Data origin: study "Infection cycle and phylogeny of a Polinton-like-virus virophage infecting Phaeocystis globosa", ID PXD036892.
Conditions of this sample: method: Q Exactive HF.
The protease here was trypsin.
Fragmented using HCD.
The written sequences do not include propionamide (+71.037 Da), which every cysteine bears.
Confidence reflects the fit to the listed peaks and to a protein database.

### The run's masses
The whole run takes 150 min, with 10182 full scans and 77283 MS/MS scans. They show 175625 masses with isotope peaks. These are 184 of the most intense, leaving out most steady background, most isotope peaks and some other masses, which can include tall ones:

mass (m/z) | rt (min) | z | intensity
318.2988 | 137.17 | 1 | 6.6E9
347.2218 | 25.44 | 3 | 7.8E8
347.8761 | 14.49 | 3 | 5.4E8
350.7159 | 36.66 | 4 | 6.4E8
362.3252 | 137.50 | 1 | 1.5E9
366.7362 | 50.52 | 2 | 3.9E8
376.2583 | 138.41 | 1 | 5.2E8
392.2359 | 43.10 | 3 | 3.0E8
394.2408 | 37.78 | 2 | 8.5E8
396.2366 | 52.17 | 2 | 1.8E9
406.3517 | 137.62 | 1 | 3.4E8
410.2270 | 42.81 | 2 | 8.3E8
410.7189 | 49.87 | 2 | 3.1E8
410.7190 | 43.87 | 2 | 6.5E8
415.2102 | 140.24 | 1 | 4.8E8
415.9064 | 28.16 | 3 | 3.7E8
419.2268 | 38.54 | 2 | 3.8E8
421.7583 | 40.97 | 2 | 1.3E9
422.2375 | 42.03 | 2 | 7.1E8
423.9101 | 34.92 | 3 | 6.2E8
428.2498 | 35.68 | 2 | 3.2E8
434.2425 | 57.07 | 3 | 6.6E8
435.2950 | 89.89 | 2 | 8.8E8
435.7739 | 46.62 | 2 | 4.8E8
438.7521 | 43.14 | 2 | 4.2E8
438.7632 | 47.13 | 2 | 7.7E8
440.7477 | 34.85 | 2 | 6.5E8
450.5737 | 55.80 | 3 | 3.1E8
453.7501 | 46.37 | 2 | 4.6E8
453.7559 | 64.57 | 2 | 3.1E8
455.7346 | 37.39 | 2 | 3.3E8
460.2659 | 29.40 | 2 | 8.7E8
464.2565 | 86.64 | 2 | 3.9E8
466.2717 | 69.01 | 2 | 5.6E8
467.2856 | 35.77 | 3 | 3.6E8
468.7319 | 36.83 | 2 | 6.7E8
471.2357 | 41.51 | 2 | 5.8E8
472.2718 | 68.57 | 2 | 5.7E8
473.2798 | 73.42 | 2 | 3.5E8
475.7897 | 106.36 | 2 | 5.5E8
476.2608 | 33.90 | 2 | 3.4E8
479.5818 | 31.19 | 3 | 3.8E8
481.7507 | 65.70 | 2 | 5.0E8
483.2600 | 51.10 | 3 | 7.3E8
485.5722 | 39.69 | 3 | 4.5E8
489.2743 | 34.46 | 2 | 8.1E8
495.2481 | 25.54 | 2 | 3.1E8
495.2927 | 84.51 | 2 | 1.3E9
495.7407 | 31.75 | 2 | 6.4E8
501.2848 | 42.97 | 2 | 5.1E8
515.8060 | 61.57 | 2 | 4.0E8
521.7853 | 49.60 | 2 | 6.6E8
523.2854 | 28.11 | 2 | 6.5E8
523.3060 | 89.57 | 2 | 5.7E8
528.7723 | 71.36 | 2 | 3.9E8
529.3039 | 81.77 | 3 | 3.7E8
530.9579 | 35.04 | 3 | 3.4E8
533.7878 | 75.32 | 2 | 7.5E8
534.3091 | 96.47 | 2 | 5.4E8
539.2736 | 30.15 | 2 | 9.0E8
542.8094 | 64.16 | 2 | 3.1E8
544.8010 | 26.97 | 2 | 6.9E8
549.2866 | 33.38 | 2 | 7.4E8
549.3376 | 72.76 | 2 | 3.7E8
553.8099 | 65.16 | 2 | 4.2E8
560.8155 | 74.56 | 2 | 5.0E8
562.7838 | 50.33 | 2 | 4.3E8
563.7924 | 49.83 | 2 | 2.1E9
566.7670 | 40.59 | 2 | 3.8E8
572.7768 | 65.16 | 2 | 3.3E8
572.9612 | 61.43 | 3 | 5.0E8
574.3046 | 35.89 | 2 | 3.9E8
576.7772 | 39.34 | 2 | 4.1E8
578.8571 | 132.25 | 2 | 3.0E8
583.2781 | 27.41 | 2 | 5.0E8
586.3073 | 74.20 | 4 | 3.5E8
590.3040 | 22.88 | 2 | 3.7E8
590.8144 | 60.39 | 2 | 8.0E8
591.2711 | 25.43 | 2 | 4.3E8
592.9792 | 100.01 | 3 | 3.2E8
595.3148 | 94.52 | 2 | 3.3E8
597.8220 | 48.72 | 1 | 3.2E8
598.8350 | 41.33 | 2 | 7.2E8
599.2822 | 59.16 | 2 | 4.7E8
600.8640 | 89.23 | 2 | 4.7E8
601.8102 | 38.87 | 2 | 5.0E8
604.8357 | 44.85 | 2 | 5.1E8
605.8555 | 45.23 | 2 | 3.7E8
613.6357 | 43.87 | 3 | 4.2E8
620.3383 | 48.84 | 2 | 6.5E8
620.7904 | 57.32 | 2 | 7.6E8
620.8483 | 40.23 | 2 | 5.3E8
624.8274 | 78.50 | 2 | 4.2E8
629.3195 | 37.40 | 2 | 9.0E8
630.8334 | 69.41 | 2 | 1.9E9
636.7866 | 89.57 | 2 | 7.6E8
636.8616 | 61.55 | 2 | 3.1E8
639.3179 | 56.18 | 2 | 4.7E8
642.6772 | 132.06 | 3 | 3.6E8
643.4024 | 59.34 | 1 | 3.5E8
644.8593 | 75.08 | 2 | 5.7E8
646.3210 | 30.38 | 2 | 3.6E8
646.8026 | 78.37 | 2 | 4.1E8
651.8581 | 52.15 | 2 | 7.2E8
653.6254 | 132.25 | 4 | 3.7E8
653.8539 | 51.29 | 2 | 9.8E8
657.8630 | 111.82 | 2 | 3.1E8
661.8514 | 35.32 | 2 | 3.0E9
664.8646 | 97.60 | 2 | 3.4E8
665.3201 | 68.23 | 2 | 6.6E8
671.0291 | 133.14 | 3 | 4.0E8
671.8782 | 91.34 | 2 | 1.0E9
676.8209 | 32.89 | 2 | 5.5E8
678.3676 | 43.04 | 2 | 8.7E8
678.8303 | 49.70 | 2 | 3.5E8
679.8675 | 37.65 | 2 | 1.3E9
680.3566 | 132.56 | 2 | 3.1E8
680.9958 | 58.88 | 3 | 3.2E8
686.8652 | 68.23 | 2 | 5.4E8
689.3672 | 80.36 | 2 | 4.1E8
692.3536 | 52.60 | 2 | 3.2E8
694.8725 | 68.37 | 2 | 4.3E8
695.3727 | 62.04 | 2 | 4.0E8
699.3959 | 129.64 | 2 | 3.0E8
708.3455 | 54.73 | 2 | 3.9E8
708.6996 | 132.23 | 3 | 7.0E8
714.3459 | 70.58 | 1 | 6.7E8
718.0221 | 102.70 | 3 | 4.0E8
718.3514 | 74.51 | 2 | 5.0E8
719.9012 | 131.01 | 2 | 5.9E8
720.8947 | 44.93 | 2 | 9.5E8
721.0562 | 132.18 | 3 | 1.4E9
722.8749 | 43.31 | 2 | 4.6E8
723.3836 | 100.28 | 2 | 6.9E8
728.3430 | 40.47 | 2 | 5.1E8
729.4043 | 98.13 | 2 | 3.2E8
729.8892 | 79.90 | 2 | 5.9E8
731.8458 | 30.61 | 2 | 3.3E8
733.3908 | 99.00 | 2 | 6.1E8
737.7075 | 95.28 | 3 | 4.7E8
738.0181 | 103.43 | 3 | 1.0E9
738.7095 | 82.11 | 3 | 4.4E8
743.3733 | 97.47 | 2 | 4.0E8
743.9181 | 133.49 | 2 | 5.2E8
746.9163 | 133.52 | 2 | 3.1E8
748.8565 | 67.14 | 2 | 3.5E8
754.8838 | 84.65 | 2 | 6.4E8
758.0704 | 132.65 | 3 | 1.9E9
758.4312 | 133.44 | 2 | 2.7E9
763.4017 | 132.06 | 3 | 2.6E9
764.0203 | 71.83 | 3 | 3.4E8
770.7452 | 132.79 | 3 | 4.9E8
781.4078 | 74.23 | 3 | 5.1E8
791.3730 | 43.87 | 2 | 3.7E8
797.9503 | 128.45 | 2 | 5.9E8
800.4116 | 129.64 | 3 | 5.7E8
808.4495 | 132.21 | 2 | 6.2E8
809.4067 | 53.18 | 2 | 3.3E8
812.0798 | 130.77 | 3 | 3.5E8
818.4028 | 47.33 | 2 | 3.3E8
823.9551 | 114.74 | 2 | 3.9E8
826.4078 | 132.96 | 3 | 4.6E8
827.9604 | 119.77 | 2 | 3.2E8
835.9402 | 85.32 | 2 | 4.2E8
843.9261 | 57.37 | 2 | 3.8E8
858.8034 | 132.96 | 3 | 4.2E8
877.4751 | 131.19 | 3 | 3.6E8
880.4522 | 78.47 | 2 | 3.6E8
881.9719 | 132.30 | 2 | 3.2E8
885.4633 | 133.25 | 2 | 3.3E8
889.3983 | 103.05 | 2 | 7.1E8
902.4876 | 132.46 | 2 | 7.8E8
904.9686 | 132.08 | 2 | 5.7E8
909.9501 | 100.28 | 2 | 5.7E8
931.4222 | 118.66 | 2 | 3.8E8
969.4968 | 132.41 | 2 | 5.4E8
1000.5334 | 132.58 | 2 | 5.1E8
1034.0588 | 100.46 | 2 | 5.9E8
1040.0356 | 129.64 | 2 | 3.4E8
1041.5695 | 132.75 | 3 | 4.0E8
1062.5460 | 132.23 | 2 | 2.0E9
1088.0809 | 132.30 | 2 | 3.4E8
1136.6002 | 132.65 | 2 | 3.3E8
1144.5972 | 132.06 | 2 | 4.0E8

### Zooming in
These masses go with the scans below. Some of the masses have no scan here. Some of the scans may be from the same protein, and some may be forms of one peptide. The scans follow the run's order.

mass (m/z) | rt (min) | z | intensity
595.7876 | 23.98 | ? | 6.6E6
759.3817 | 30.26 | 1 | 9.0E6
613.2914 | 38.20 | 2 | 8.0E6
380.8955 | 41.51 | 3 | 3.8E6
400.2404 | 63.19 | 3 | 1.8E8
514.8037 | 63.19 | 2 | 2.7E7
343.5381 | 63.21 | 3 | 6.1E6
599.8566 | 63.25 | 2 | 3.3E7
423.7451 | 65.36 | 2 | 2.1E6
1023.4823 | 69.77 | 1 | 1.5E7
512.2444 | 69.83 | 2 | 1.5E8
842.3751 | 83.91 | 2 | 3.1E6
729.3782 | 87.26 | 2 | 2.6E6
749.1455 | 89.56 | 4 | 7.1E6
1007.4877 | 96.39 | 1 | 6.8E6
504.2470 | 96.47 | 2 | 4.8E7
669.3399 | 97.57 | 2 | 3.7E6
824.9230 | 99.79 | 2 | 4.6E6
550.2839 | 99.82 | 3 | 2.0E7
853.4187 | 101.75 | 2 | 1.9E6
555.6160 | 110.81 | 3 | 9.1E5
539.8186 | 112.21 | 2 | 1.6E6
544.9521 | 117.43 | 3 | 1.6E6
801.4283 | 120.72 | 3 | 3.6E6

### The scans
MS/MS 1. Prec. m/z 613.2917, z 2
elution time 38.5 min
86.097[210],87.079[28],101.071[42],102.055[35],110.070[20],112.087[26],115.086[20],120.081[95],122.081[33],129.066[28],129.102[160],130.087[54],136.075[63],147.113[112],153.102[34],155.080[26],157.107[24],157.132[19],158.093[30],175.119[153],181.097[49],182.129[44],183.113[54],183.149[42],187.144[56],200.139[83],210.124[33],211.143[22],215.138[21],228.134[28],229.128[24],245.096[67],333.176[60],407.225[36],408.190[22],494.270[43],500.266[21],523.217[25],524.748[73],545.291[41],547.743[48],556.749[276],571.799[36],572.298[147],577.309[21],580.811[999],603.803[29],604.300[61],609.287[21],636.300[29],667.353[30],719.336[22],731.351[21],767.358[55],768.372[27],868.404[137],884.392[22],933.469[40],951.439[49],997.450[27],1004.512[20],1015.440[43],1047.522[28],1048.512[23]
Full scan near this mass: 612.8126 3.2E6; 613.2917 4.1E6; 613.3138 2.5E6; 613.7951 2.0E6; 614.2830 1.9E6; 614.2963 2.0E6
Interpreted peaks: y1 +K 147.11 | y3 +GE 333.18 | y5 +FE 609.29 | y7 +GT 767.36 | y8 +T 868.40 | y9 +M(ox) 1015.44 | y10(2+) +P 556.75 | b2 +LP 211.14 | y1-H2O 129.10 | y1-NH3 130.09 | y9-CH4SO 951.44 | y10-CH4SO(2+) 524.75 | y10-H2O(2+) 547.74 | a2 183.15 | imm L/I 86.10 | imm E 102.06 | imm F 120.08
Candidate: LPM(ox)TGTFEGEK [99%]

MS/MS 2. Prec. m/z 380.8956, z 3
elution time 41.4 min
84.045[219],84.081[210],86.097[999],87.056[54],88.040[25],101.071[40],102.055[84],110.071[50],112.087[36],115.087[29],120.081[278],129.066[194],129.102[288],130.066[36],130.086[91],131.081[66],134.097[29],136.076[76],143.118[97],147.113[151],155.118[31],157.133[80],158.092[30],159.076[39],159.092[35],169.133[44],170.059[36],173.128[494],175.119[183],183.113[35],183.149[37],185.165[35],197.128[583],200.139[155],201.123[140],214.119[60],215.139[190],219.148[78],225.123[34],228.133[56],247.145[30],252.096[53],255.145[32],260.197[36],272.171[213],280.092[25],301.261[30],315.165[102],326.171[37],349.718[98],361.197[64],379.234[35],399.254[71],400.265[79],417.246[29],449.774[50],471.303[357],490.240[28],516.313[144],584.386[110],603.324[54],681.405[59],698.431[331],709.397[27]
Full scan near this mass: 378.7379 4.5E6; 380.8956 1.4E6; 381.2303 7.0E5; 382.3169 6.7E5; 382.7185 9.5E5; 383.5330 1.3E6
Interpreted peaks: y1 +R 175.12 | y2 +P 272.17 | y3 +K 400.27 | y4 +A 471.30 | y5 +I 584.39 | y6 +N 698.43 | y6(2+) 349.72 | y7(2+) +V 399.25 | y8(2+) +T 449.77 | y1-NH3 158.09 | y2-NH3 255.15 | y6-NH3 681.41 | b2-H2O 225.12 | b3-H2O 326.17 | a1 102.06 | a2 215.14 | int. TVN 315.17 | imm E-H2O 84.05 | imm K-NH3 84.08 | imm L/I 86.10 | imm N 87.06 | imm R-NH3 112.09
Candidate: EITVNIAKPR [99%]

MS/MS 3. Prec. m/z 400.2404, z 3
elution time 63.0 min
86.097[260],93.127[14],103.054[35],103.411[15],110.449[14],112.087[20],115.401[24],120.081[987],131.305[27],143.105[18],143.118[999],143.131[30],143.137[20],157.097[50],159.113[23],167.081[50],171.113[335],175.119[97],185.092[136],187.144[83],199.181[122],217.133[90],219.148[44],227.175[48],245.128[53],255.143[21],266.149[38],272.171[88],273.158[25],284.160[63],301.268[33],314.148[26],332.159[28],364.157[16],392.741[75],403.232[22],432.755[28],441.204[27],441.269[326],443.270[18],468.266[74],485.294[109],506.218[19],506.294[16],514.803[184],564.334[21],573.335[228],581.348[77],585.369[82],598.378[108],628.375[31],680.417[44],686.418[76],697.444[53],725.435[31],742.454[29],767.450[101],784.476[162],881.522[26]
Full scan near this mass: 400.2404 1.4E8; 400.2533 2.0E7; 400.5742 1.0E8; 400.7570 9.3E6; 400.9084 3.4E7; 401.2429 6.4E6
Interpreted peaks: y1 +R 175.12 | y2 +P 272.17 | y4 +GR 485.29 | y5 +I 598.38 | y6 +V 697.44 | y7 +S 784.48 | y7(2+) 392.74 | y8 +P 881.52 | y8(2+) 441.27 | y9(2+) +F 514.80 | y10(2+) +V 564.33 | b2 +AV 171.11 | y2-NH3 255.14 | y4-NH3 468.27 | y5-NH3 581.35 | y6-NH3 680.42 | y7-NH3 767.45 | y8-NH3(2+) 432.76 | y9-NH3(2+) 506.29 | a2 143.12 | int. PS-CO 157.10 | int. PS-H2O 167.08 | int. PS 185.09 | int. FP-CO 217.13 | int. FP 245.13 | int. PSV-H2O 266.15 | int. PSV 284.16 | int. FPS-H2O 314.15 | int. FPS 332.16 | imm L/I 86.10 | imm R-NH3 112.09 | imm F 120.08
Candidate: AVFPSVIGRPR [99%]

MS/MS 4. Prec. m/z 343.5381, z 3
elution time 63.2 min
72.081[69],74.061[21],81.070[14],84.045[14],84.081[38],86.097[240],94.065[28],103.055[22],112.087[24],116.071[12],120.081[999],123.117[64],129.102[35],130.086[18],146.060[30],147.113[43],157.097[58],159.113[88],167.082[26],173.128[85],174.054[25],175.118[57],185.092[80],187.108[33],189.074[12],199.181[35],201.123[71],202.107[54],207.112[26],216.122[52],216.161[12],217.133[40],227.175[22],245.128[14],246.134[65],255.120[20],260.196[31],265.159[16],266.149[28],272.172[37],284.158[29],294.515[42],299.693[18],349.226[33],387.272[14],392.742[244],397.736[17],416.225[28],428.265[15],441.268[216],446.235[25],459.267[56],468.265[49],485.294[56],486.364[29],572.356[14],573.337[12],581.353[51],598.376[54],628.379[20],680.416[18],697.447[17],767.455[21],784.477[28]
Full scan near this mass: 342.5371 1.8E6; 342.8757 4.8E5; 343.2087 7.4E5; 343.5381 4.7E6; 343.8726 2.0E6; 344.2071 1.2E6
Against scan 3, this peptide measures about 170.11 Da lighter. The two peak together, so the shorter may have broken off the longer in the ion source. Recurring here: that scan's y1, y2, y4, y5, y6, y7, y7(2+) and y8(2+).
Interpreted peaks: y1 +R 175.12 | y2 +P 272.17 | y4 +GR 485.29 | y5 +I 598.38 | y5(2+) 299.69 | y6 +V 697.45 | y6(2+) 349.23 | y7 +S 784.48 | y7(2+) 392.74 | y8(2+) +P 441.27 | y8(3+) 294.52 | b2 +FP 245.13 | y4-NH3 468.27 | y5-NH3 581.35 | y6-NH3 680.42 | y7-NH3 767.46 | a2 217.13 | int. PS-CO 157.10 | int. SV-CO 159.11 | int. PS-H2O 167.08 | int. PS 185.09 | int. SV 187.11 | int. PSV-H2O 266.15 | int. PSV 284.16 | imm V 72.08 | imm L/I 86.10 | imm R-NH3 112.09 | imm F 120.08
Candidate: FPSVIGRPR [99%]

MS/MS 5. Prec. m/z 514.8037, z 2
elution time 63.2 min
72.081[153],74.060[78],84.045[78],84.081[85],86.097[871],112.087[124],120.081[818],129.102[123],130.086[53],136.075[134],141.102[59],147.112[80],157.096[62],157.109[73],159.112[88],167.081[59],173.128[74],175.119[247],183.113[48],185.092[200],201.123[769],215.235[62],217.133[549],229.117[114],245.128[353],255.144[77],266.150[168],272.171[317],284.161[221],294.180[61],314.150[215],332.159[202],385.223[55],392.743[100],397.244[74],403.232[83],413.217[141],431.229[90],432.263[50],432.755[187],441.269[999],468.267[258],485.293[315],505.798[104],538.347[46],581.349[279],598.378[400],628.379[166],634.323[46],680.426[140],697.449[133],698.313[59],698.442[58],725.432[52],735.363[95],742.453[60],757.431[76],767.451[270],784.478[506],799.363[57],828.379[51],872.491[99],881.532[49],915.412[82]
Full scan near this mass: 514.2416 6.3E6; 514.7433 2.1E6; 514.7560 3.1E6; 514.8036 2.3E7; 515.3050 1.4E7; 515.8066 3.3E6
The same neutral mass as scan 4, in a different charge state and at about the same time. Shared peaks include scan 4's y1, y2, y4, y5, y6, y7, y7(2+) and y8(2+).
Interpreted peaks: y1 +R 175.12 | y2 +P 272.17 | y4 +GR 485.29 | y5 +I 598.38 | y6 +V 697.45 | y7 +S 784.48 | y7(2+) 392.74 | y8 +P 881.53 | y8(2+) 441.27 | b2 +FP 245.13 | b3 +S 332.16 | b4 +V 431.23 | b7 +IGR 757.43 | y1-H2O 157.11 | y2-NH3 255.14 | y4-NH3 468.27 | y5-NH3 581.35 | y7-NH3 767.45 | y8-H2O(2+) 432.26 | y8-NH3(2+) 432.76 | b3-H2O 314.15 | b4-H2O 413.22 | a2 217.13 | a4 403.23 | p-H2O(2+) 505.80 | int. PS-CO 157.10 | int. PS-H2O 167.08 | int. PS 185.09 | int. PSV-H2O 266.15 | int. PSV 284.16 | int. PSVI 397.24 | imm V 72.08 | imm L/I 86.10 | imm R-NH3 112.09 | imm F 120.08
Candidate: FPSVIGRPR [99%]

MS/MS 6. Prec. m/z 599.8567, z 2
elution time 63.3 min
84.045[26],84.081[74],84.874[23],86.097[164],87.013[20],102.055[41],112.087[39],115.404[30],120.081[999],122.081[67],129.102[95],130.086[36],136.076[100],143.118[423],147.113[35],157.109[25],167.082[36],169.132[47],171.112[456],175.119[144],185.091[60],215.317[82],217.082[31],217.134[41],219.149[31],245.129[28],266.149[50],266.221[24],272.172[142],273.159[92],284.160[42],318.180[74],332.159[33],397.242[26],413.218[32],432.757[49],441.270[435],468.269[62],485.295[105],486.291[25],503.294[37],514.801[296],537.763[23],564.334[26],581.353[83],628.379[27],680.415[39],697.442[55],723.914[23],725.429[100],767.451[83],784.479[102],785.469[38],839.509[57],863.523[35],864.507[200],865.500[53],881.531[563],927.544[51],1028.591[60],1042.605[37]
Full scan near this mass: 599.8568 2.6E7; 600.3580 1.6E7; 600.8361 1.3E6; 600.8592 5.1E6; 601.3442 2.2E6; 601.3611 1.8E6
The same neutral mass as scan 3, at another charge and at about the same time. Recurring here: scan 3's y2, y4, y6, y7, y8, y8(2+), y9(2+) and y10(2+).
Interpreted peaks: y1 +R 175.12 | y2 +P 272.17 | y4 +GR 485.30 | y6 +VI 697.44 | y7 +S 784.48 | y8 +P 881.53 | y8(2+) 441.27 | y9 +F 1028.59 | y9(2+) 514.80 | y10(2+) +V 564.33 | b2 +AV 171.11 | b3 +F 318.18 | b9 927.54 | y1-H2O 157.11 | y4-NH3 468.27 | y5-NH3 581.35 | y6-NH3 680.42 | y7-NH3 767.45 | y8-H2O 863.52 | y8-NH3 864.51 | y8-NH3(2+) 432.76 | a2 143.12 | int. PS-H2O 167.08 | int. PS 185.09 | int. FP-CO 217.13 | int. FP 245.13 | int. PSV-H2O 266.15 | int. PSV 284.16 | int. FPS 332.16 | int. PSVI 397.24 | imm L/I 86.10 | imm R-NH3 112.09 | imm F 120.08
Candidate: AVFPSVIGRPR [99%]

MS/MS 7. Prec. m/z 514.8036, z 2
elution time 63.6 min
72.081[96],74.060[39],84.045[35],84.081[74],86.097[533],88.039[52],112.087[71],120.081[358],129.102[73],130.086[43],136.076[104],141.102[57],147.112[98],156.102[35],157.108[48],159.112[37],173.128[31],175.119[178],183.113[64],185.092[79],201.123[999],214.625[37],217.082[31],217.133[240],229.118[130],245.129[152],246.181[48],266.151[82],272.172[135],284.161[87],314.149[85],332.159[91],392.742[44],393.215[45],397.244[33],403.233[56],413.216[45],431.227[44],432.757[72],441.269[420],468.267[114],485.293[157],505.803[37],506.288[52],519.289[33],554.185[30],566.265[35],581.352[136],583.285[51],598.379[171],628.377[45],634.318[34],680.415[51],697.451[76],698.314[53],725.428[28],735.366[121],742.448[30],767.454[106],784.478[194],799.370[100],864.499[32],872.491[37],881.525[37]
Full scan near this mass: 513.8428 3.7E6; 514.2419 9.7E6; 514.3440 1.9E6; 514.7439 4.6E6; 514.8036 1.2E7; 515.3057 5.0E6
Same neutral mass as scan 4, at another charge and at about the same time. The peaks in common include that scan's y1, y2, y4, y5, y6, y7, y7(2+) and y8(2+).
Interpreted peaks: y1 +R 175.12 | y2 +P 272.17 | y4 +GR 485.29 | y5 +I 598.38 | y6 +V 697.45 | y7 +S 784.48 | y7(2+) 392.74 | y8 +P 881.53 | y8(2+) 441.27 | b2 +FP 245.13 | b3 +S 332.16 | b4 +V 431.23 | y1-H2O 157.11 | y4-NH3 468.27 | y5-NH3 581.35 | y6-NH3 680.42 | y7-NH3 767.45 | y8-NH3 864.50 | y8-NH3(2+) 432.76 | b3-H2O 314.15 | b4-H2O 413.22 | a2 217.13 | a4 403.23 | p-H2O(2+) 505.80 | p-NH3(2+) 506.29 | int. PS 185.09 | int. PSV-H2O 266.15 | int. PSV 284.16 | int. PSVI 397.24 | imm V 72.08 | imm L/I 86.10 | imm R-NH3 112.09 | imm F 120.08
Candidate: FPSVIGRPR [99%]

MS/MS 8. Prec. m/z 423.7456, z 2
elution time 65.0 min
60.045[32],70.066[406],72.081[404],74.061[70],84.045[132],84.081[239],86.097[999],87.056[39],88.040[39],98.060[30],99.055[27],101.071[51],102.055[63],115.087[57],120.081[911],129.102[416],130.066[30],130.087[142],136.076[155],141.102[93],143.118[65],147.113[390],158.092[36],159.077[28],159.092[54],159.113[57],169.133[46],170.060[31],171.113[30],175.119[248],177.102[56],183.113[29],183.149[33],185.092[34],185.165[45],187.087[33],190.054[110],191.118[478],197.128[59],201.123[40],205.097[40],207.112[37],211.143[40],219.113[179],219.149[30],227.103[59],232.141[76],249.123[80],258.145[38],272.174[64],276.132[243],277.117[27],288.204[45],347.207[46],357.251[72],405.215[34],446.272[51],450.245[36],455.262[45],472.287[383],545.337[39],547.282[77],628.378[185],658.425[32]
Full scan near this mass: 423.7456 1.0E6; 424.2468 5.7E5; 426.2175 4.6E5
Interpreted peaks: y1 +R 175.12 | y2 +I 288.20 | y4 +PS 472.29 | y6 +GV 628.38 | b2 +AF 219.11 | b3 +G 276.13 | y1-NH3 158.09 | y4-NH3 455.26 | a2 191.12 | int. VP-CO 169.13 | int. FG-CO 177.10 | int. SI-H2O 183.11 | int. PS 185.09 | int. VP 197.13 | int. SI 201.12 | int. FG 205.10 | imm S 60.05 | imm P 70.07 | imm V 72.08 | imm L/I 86.10 | imm F 120.08
Candidate: AFGVPSIR [90%]

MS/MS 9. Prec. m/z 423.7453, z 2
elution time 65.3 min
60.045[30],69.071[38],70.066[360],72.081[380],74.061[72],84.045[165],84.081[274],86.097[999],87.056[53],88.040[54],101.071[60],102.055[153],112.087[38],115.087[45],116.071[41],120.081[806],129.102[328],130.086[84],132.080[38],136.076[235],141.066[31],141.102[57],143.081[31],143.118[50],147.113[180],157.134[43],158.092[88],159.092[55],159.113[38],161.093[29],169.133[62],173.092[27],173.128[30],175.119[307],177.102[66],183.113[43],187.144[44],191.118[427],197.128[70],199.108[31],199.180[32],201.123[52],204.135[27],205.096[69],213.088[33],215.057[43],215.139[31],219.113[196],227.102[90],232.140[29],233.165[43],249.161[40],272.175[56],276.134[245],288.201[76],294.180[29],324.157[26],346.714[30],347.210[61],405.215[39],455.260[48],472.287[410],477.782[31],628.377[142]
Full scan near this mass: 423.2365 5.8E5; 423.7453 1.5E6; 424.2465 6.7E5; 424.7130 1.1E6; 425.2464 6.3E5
The same precursor as scan 8 and at about the same time. Recurring here: scan 8's b2, b3, y1, y2, y4 and y6.
Interpreted peaks: y1 +R 175.12 | y2 +I 288.20 | y4 +PS 472.29 | y6 +GV 628.38 | b2 +AF 219.11 | b3 +G 276.13 | y1-NH3 158.09 | y4-NH3 455.26 | a2 191.12 | int. VP-CO 169.13 | int. SI-CO 173.13 | int. FG-CO 177.10 | int. SI-H2O 183.11 | int. VP 197.13 | int. SI 201.12 | int. FG 205.10 | imm S 60.05 | imm P 70.07 | imm V 72.08 | imm L/I 86.10 | imm R-NH3 112.09 | imm F 120.08
Candidate: AFGVPSIR [95%]

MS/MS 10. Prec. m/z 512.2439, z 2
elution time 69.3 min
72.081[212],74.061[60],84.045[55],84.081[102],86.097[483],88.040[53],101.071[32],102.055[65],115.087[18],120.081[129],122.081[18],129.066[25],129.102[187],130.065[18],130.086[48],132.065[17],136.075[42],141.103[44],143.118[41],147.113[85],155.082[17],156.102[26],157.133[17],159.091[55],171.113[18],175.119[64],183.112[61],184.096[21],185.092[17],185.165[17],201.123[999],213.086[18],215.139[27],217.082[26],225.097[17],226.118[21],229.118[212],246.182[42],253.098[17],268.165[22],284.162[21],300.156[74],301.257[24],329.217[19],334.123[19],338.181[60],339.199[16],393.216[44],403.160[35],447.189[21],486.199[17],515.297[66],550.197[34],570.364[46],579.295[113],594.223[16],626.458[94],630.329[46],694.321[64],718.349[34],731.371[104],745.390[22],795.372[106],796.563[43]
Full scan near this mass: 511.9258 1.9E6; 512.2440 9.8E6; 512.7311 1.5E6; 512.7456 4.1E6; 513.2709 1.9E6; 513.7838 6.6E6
Interpreted peaks: y1 +K 147.11 | y2 +V 246.18 | y3 +M(ox) 393.22 | y4 +W 579.30 | y5 +D 694.32 | y6 +T 795.37 | b2 +DL 229.12 | y1-H2O 129.10 | y1-NH3 130.09 | y3-CH4SO 329.22 | y4-CH4SO 515.30 | y6-CH4SO 731.37 | a1 88.04 | a2 201.12 | int. LT 215.14 | int. TD 217.08 | int. WM(ox) 334.12 | int. TDW 403.16 | int. TDWM(ox) 550.20 | imm V 72.08 | imm T 74.06 | imm K-NH3 84.08 | imm L/I 86.10 | imm W 159.09
Candidate: DLTDWM(ox)VK [99%]

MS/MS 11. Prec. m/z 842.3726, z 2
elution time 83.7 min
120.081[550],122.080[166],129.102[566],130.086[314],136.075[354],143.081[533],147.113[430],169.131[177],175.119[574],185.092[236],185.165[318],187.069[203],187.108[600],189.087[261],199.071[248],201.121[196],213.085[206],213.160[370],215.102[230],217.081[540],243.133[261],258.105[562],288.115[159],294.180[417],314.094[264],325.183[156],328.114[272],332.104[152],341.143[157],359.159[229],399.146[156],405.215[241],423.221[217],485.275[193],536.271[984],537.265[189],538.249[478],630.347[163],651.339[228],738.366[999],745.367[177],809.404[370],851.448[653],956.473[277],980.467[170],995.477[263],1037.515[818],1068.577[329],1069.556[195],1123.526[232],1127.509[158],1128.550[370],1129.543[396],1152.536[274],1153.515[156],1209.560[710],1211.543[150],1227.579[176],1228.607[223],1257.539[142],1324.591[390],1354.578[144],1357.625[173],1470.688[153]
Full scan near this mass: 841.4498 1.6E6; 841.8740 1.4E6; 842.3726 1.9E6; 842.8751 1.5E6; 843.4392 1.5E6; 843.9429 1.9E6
Interpreted peaks: y1 +K 147.11 | y4 +PYE 536.27 | y7 +SSV 809.40 | y8 +F 956.47 | b2 +DV 215.10 | y1-H2O 129.10 | y1-NH3 130.09 | a2 187.11 | int. DPD 328.11 | imm F 120.08 | imm Y 136.08
Candidate: DVDPDDAFSSVPYEK [90%]

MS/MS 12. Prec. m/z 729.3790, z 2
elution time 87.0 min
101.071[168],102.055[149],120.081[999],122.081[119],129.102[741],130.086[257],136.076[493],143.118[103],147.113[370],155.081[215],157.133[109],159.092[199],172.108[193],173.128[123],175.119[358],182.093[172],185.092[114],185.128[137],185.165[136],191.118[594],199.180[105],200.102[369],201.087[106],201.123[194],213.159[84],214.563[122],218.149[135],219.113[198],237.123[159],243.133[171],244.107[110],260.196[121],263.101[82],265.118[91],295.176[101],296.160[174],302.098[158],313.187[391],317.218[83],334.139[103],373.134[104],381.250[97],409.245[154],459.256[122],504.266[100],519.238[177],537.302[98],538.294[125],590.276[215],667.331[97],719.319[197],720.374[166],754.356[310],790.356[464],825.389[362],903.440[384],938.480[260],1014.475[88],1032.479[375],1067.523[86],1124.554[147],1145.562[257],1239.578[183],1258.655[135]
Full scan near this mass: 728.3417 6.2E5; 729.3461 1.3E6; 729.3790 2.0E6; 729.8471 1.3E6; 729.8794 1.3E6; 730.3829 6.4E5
Interpreted peaks: -
Candidate: not identified

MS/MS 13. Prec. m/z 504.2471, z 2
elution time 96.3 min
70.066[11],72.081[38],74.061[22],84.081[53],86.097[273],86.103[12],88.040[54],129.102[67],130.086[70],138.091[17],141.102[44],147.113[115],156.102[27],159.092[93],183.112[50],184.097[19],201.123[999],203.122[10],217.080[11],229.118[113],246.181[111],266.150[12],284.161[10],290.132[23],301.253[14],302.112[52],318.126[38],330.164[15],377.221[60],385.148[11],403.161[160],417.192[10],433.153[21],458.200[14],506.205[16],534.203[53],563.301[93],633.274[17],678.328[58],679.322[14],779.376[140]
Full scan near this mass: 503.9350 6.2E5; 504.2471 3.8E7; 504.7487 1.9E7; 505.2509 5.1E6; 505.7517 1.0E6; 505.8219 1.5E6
Against scan 10, the neutral mass is about 15.99 Da lighter. Recurring here: scan 10's b2, y1 and y2. Shifted by that mass: scan 10's y3 to 377.22, y4 to 563.30, y5 to 678.33, y6 to 779.38.
Interpreted peaks: y1 +K 147.11 | y2 +V 246.18 | y3 +M 377.22 | y4 +W 563.30 | y5 +D 678.33 | y6 +T 779.38 | b2 +DL 229.12 | b3 +T 330.16 | y1-H2O 129.10 | y1-NH3 130.09 | a1 88.04 | a2 201.12 | int. TD 217.08 | int. WM-CO 290.13 | int. DW 302.11 | int. WM 318.13 | int. TDW-H2O 385.15 | int. TDW 403.16 | int. WMV 417.19 | int. DWM 433.15 | int. TDWM 534.20 | imm V 72.08 | imm T 74.06 | imm K-NH3 84.08 | imm L/I 86.10 | imm W 159.09
Candidate: DLTDWMVK [99%]

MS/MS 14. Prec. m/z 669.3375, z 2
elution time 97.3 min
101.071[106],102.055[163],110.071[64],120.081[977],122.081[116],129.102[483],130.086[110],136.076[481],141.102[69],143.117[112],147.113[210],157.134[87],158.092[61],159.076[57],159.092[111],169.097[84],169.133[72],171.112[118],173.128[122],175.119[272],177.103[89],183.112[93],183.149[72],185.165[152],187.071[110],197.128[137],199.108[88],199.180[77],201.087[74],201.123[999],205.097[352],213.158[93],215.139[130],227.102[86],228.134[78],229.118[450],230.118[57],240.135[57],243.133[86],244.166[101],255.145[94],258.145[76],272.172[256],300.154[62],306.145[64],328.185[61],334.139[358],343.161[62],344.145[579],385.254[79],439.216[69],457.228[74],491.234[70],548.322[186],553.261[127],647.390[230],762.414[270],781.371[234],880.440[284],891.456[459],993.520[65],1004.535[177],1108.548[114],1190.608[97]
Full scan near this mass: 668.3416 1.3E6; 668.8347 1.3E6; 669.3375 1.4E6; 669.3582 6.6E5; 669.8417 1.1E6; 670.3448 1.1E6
Interpreted peaks: y1 +R 175.12 | y2 +P 272.17 | y3 +L 385.25 | y4 +Y 548.32 | y5 +V 647.39 | y6 +D 762.41 | y7 +E 891.46 | y8 +I 1004.54 | y10 +GE 1190.61 | b2 +FG 205.10 | b3 +E 334.14 | y1-NH3 158.09 | y2-NH3 255.15 | a2 177.10 | a3 306.15 | int. GEI 300.15 | int. EDV 344.15 | int. IEDV 457.23 | imm E 102.06 | imm F 120.08 | imm Y 136.08
Candidate: FGEIEDVYLPR [99%]

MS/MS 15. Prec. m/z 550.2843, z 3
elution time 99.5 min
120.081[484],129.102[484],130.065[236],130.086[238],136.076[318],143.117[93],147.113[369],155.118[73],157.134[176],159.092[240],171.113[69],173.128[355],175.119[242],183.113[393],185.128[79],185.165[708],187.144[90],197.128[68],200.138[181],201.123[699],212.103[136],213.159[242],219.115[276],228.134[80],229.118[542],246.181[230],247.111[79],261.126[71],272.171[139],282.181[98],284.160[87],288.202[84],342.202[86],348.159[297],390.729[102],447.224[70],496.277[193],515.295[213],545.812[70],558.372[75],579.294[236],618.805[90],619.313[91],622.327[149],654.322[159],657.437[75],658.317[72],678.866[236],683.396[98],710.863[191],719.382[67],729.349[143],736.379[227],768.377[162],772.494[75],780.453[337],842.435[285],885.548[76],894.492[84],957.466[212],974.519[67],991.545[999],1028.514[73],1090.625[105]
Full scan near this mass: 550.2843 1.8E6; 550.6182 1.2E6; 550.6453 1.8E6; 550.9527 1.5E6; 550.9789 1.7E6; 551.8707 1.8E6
Relative to scan 10, the neutral mass is about 625.36 Da heavier. Recurring here: scan 10's y1, y2 and y4.
Interpreted peaks: y1 +K 147.11 | y2 +V 246.18 | y4 +WM(ox) 579.29 | y10(2+) 618.81 | y11(2+) +A 654.32 | y12(2+) +L 710.86 | y13(2+) +D 768.38 | b2 +LD 229.12 | b3 +L 342.20 | y1-H2O 129.10 | y1-NH3 130.09 | y4-CH4SO 515.30 | y11-CH4SO(2+) 622.33 | y12-CH4SO(2+) 678.87 | y13-CH4SO(2+) 736.38 | a2 201.12 | imm W 159.09
Candidate: LDLAGRDLTDWM(ox)VK [98%]
Apparently also in the isolation window: LVSLM(ox)VPNPPKWPR (3+), giving y1 175.12 | b2 213.16 | y2 272.17 | y5 683.40 | y6 780.45 | y7 894.49 | y8 991.55

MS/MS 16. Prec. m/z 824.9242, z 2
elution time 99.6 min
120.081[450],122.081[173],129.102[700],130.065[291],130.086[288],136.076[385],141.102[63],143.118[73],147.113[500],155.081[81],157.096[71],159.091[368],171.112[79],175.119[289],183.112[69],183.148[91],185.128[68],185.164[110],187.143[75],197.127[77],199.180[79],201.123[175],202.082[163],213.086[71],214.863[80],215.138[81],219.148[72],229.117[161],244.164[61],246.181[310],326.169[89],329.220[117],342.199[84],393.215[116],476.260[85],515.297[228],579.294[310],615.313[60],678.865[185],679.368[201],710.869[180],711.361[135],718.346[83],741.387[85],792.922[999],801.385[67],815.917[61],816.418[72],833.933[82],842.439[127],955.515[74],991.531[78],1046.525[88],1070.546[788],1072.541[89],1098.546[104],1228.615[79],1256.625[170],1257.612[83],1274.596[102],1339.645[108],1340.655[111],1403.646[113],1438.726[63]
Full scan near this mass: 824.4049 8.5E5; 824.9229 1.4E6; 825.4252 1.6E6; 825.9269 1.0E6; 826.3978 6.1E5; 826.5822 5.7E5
The same neutral mass as scan 15, in a different charge state and at about the same time. The peaks in common include scan 15's b2, b3, y1, y2, y4 and y12(2+).
Interpreted peaks: y1 +K 147.11 | y2 +V 246.18 | y3 +M(ox) 393.22 | y4 +W 579.29 | y12(2+) 710.87 | b2 +LD 229.12 | b3 +L 342.20 | b7 741.39 | b9 +LT 955.52 | b10 +D 1070.55 | b11 +W 1256.63 | b12 +M(ox) 1403.65 | y1-H2O 129.10 | y1-NH3 130.09 | y3-CH4SO 329.22 | y4-CH4SO 515.30 | y12-CH4SO(2+) 678.87 | b13-CH4SO 1438.73 | a2 201.12 | p-CH4SO(2+) 792.92 | p-H2O(2+) 815.92 | p-NH3(2+) 816.42 | imm W 159.09 | y12-CH4SO(2+) isotope 679.37
Candidate: LDLAGRDLTDWM(ox)VK [98%]

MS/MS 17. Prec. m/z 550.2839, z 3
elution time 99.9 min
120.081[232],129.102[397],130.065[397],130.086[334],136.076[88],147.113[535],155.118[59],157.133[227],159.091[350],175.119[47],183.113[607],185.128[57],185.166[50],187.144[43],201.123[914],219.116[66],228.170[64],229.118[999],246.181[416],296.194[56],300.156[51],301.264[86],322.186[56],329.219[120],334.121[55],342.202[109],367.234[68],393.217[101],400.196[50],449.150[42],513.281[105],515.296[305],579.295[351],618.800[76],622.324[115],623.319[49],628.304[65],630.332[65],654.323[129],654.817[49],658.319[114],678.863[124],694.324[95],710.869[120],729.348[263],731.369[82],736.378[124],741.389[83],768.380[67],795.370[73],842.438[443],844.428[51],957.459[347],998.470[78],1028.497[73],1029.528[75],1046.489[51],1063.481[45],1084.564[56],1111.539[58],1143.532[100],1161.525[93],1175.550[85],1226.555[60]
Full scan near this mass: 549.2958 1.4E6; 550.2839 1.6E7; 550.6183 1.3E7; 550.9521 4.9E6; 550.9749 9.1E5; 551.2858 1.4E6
The same precursor as scan 15 and at about the same time. Shared peaks include scan 15's b3, y1, y2, y4, y10(2+), y11(2+), y12(2+) and y13(2+).
Interpreted peaks: y1 +K 147.11 | y2 +V 246.18 | y3 +M(ox) 393.22 | y4 +W 579.30 | y5 +D 694.32 | y6 +T 795.37 | y10(2+) 618.80 | y11(2+) +A 654.32 | y12(2+) +L 710.87 | y13(2+) +D 768.38 | b2 +LD 229.12 | b3 +L 342.20 | b7 741.39 | y1-H2O 129.10 | y1-NH3 130.09 | y2-H2O 228.17 | y3-CH4SO 329.22 | y4-CH4SO 515.30 | y6-CH4SO 731.37 | y11-CH4SO(2+) 622.32 | y12-CH4SO(2+) 678.86 | y13-CH4SO(2+) 736.38 | a2 201.12 | int. LA-CO 157.13 | int. LA 185.13 | int. DLA 300.16 | int. WM(ox) 334.12 | int. AGRD 400.20 | int. DWM(ox) 449.15 | imm W 159.09
Candidate: LDLAGRDLTDWM(ox)VK [99%]

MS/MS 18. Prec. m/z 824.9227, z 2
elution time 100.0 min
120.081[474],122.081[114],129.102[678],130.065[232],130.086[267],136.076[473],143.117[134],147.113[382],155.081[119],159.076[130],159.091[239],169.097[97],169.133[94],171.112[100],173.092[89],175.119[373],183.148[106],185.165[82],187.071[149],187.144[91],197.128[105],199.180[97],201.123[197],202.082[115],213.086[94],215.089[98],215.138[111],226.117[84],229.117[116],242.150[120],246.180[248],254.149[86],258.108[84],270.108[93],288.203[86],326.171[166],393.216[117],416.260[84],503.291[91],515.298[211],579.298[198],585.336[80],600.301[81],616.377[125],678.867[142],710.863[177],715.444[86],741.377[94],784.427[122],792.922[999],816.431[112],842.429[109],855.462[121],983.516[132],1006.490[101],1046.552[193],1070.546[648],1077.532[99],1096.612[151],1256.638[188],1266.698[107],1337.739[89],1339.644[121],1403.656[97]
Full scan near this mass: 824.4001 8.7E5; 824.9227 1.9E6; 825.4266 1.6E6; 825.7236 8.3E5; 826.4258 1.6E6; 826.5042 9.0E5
The same neutral mass as scan 15, in a different charge state and at about the same time. Recurring here: that scan's b2, y1, y2, y4 and y12(2+).
Interpreted peaks: y1 +K 147.11 | y2 +V 246.18 | y3 +M(ox) 393.22 | y4 +W 579.30 | y12(2+) 710.86 | b2 +LD 229.12 | b10 1070.55 | b12 +WM(ox) 1403.66 | y1-H2O 129.10 | y1-NH3 130.09 | y4-CH4SO 515.30 | y12-CH4SO(2+) 678.87 | a2 201.12 | p-CH4SO(2+) 792.92 | int. LAG 242.15 | imm W 159.09
Candidate: LDLAGRDLTDWM(ox)VK [90%]

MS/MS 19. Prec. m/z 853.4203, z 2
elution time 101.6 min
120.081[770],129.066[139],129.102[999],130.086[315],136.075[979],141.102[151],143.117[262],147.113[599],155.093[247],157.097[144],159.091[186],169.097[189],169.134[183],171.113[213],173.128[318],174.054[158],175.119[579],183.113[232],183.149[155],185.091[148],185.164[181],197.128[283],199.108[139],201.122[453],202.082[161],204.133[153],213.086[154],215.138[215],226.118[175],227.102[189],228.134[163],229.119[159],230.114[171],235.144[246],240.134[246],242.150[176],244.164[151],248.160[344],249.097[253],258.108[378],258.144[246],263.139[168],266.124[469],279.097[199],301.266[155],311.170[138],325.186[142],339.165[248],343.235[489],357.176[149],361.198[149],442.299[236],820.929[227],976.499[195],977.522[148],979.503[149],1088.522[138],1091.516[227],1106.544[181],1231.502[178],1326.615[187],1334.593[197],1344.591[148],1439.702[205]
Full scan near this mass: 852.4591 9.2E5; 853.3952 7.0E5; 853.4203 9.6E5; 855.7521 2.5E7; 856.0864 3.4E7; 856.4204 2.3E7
Interpreted peaks: y1 +K 147.11 | y2 +G 204.13 | y12 1334.59 | b2 +GI 171.11 | b3 +S 258.14 | y1-H2O 129.10 | y1-NH3 130.09 | b3-H2O 240.13 | a2 143.12 | imm Y 136.08
Candidate: GISISSSVLSYEYDGK at M+1 [25%]; or another sequence or form [75%]

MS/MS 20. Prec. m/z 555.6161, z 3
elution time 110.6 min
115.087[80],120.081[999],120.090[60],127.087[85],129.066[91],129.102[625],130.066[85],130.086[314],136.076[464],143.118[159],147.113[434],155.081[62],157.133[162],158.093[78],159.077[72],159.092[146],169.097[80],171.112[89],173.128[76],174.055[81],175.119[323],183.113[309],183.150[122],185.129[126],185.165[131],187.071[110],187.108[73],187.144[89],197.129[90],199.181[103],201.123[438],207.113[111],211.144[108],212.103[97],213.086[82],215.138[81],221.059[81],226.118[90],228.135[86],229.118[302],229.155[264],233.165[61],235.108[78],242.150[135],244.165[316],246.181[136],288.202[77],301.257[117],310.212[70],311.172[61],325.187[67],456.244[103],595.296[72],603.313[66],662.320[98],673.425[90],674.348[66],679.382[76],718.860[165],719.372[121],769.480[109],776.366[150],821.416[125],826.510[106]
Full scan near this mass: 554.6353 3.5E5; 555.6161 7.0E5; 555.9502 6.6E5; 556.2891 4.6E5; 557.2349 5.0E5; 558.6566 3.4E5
Interpreted peaks: y1 +K 147.11 | y2 +V 246.18 | y4 +W(ox)M(ox) 595.30 | y11(2+) 662.32 | y12(2+) +L 718.86 | y13(2+) +D 776.37 | b2 +LD 229.12 | y1-H2O 129.10 | y1-NH3 130.09 | y2-NH3 229.16 | a2 201.12 | int. LAG 242.15 | imm W 159.09
Candidate: LDLAGRDLTDW(ox)M(ox)VK [40%]; or another sequence or form [60%]

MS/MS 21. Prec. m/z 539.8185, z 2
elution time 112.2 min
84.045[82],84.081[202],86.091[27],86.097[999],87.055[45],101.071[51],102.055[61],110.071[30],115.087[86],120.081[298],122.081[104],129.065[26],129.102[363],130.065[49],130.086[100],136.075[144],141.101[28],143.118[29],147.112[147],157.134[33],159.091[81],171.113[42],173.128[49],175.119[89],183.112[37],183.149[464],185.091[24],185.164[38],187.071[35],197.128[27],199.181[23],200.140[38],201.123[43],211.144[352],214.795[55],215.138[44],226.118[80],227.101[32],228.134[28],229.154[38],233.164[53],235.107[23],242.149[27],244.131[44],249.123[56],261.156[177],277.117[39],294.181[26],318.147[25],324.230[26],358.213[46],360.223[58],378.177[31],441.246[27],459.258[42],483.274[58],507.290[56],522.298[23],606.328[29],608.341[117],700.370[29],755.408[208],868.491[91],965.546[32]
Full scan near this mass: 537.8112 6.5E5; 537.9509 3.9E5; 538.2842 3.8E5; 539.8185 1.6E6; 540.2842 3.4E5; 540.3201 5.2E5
Interpreted peaks: y1 +K 147.11 | y2 +N 261.16 | y3 +V 360.22 | y4 +F 507.29 | y5 +T 608.34 | y6 +F 755.41 | y7 +L 868.49 | y8 +P 965.55 | y8(2+) 483.27 | b2 +LP 211.14 | b3 +L 324.23 | y1-H2O 129.10 | y1-NH3 130.09 | y2-NH3 244.13 | a2 183.15 | int. FT 249.12 | int. PLF 358.21 | int. PLFT 459.26 | int. PLFTF 606.33 | imm K-NH3 84.08 | imm L/I 86.10 | imm N 87.06 | imm F 120.08
Candidate: LPLFTFVNK [99%]

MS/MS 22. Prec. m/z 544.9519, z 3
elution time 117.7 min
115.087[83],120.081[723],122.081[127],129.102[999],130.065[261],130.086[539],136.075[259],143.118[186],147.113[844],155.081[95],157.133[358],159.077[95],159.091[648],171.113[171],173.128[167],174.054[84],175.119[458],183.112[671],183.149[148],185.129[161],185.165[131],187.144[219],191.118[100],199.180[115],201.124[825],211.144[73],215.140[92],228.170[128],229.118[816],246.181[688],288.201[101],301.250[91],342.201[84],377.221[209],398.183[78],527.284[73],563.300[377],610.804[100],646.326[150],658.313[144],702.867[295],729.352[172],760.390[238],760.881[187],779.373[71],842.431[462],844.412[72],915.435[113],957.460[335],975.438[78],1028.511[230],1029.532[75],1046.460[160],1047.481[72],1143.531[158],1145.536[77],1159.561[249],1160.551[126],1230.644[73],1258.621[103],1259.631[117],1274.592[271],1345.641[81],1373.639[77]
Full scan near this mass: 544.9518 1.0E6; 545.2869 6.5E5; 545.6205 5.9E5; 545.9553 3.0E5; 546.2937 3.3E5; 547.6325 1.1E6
Against scan 17, this peptide measures about 16.00 Da lighter. Recurring here: scan 17's b2, b3, y1 and y2. Shifted by that mass, divided by the ion's charge: that scan's y3 to 377.22, y4 to 563.30, y6 to 779.37, y10(2+) to 610.80, y11(2+) to 646.33.
Interpreted peaks: y1 +K 147.11 | y2 +V 246.18 | y3 +M 377.22 | y4 +W 563.30 | y6 +TD 779.37 | y10(2+) 610.80 | y11(2+) +A 646.33 | y12(2+) +L 702.87 | b2 +LD 229.12 | b3 +L 342.20 | y1-H2O 129.10 | y1-NH3 130.09 | y2-H2O 228.17 | a2 201.12 | imm W 159.09
Candidate: LDLAGRDLTDWMVK [99%]

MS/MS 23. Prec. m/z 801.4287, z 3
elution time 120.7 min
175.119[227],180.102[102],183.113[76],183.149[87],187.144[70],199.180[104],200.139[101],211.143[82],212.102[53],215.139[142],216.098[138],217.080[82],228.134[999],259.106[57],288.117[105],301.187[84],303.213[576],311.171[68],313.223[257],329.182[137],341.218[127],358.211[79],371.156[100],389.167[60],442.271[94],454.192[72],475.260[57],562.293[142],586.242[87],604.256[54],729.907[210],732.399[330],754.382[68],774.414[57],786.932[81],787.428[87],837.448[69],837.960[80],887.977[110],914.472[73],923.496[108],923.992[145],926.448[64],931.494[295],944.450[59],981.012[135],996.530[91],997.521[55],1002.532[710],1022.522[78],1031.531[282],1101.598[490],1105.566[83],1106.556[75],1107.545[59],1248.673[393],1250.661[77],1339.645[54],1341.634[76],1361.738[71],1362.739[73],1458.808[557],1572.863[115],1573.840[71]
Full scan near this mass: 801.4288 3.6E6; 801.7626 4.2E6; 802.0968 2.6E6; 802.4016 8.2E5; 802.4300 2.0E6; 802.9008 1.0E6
Interpreted peaks: y1 +R 175.12 | y11 1248.67 | y13 +PI 1458.81 | y13(2+) 729.91 | y14 +D 1573.84 | y14(2+) 787.43 | b4 442.27 | b2-H2O 183.11 | b9-NH3 926.45 | b10-H2O 1022.52
Candidate: SLLQGTDIDPINPVLTDYVATR at M+1 [65%]; or another sequence or form [35%]

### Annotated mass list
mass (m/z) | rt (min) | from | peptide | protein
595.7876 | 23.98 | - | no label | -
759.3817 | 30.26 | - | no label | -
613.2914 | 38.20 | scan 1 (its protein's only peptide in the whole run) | LPM(ox)TGTFEGEK | EF-hand domain-containing protein (A0A7S0DZJ5) (rests on one peptide)
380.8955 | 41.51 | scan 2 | EITVNIAKPR | RRM domain-containing protein (A0A7S0EEQ3)
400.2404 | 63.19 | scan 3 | AVFPSVIGRPR | Actin (A0A6T7U5C1)
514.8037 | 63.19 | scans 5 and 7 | FPSVIGRPR | Actin (A0A6T7U5C1)
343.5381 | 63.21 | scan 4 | FPSVIGRPR | Actin (A0A6T7U5C1)
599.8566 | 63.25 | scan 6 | AVFPSVIGRPR | Actin (A0A6T7U5C1)
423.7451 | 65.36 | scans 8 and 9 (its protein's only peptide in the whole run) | AFGVPSIR | EFHB C-terminal EF-hand domain-containing protein (A0A7S0E8X7) (rests on one peptide)
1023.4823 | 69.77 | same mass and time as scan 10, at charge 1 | DLTDWM(ox)VK | a variant or close relative of Actin (A0A6T7U5C1)
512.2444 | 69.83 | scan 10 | DLTDWM(ox)VK | a variant or close relative of Actin (A0A6T7U5C1)
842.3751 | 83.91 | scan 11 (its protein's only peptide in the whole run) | DVDPDDAFSSVPYEK | Peptidase M1 leukotriene A4 hydrolase/aminopeptidase C-terminal domain-containing protein (A0A7S0DVZ4) (rests on one peptide)
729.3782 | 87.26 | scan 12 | no label | -
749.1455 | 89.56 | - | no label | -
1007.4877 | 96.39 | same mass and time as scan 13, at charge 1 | DLTDWMVK | a variant or close relative of Actin (A0A6T7U5C1)
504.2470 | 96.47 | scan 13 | DLTDWMVK | a variant or close relative of Actin (A0A6T7U5C1)
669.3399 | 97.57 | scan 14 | FGEIEDVYLPR | RRM domain-containing protein (A0A7S0EEQ3)
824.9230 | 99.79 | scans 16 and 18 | LDLAGRDLTDWM(ox)VK | a variant or close relative of Actin (A0A6T7U5C1)
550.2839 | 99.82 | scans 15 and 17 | LDLAGRDLTDWM(ox)VK | a variant or close relative of Actin (A0A6T7U5C1)
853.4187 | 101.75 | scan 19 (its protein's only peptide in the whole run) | GISISSSVLSYEYDGK at M+1 (only a guess) | Tr-type G domain-containing protein (A0A7S0HQF6), if the peptide is right (rests on one peptide)
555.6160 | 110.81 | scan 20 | LDLAGRDLTDW(ox)M(ox)VK (only a guess) | a variant or close relative of Actin (A0A6T7U5C1), if the peptide is right
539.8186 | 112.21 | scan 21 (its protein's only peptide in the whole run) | LPLFTFVNK | Tr-type G domain-containing protein (A0A7S0HQF6) (rests on one peptide)
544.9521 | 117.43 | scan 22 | LDLAGRDLTDWMVK | a variant or close relative of Actin (A0A6T7U5C1)
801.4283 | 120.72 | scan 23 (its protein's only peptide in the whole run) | SLLQGTDIDPINPVLTDYVATR at M+1 (uncertain) | Protein kinase domain-containing protein (A0A7S0I4B8), if the peptide is right (rests on one peptide)

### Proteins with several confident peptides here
- Scans 2 and 14: 2 peptides of RRM domain-containing protein (PANT1444_LOCUS6416, A0A7S0EEQ3, Phaeocystis antarctica). These scans cover residues 43-53 and 90-99 of its 113 residues.
- Scans 3, 4, 5, 6, 7, 10, 13, 15, 16, 17, 18 and 22: 4 peptides of Actin (PANT1444_LOCUS18605, A0A6T7U5C1, Phaeocystis antarctica) or of its close relatives. Scan 20 may belong here too.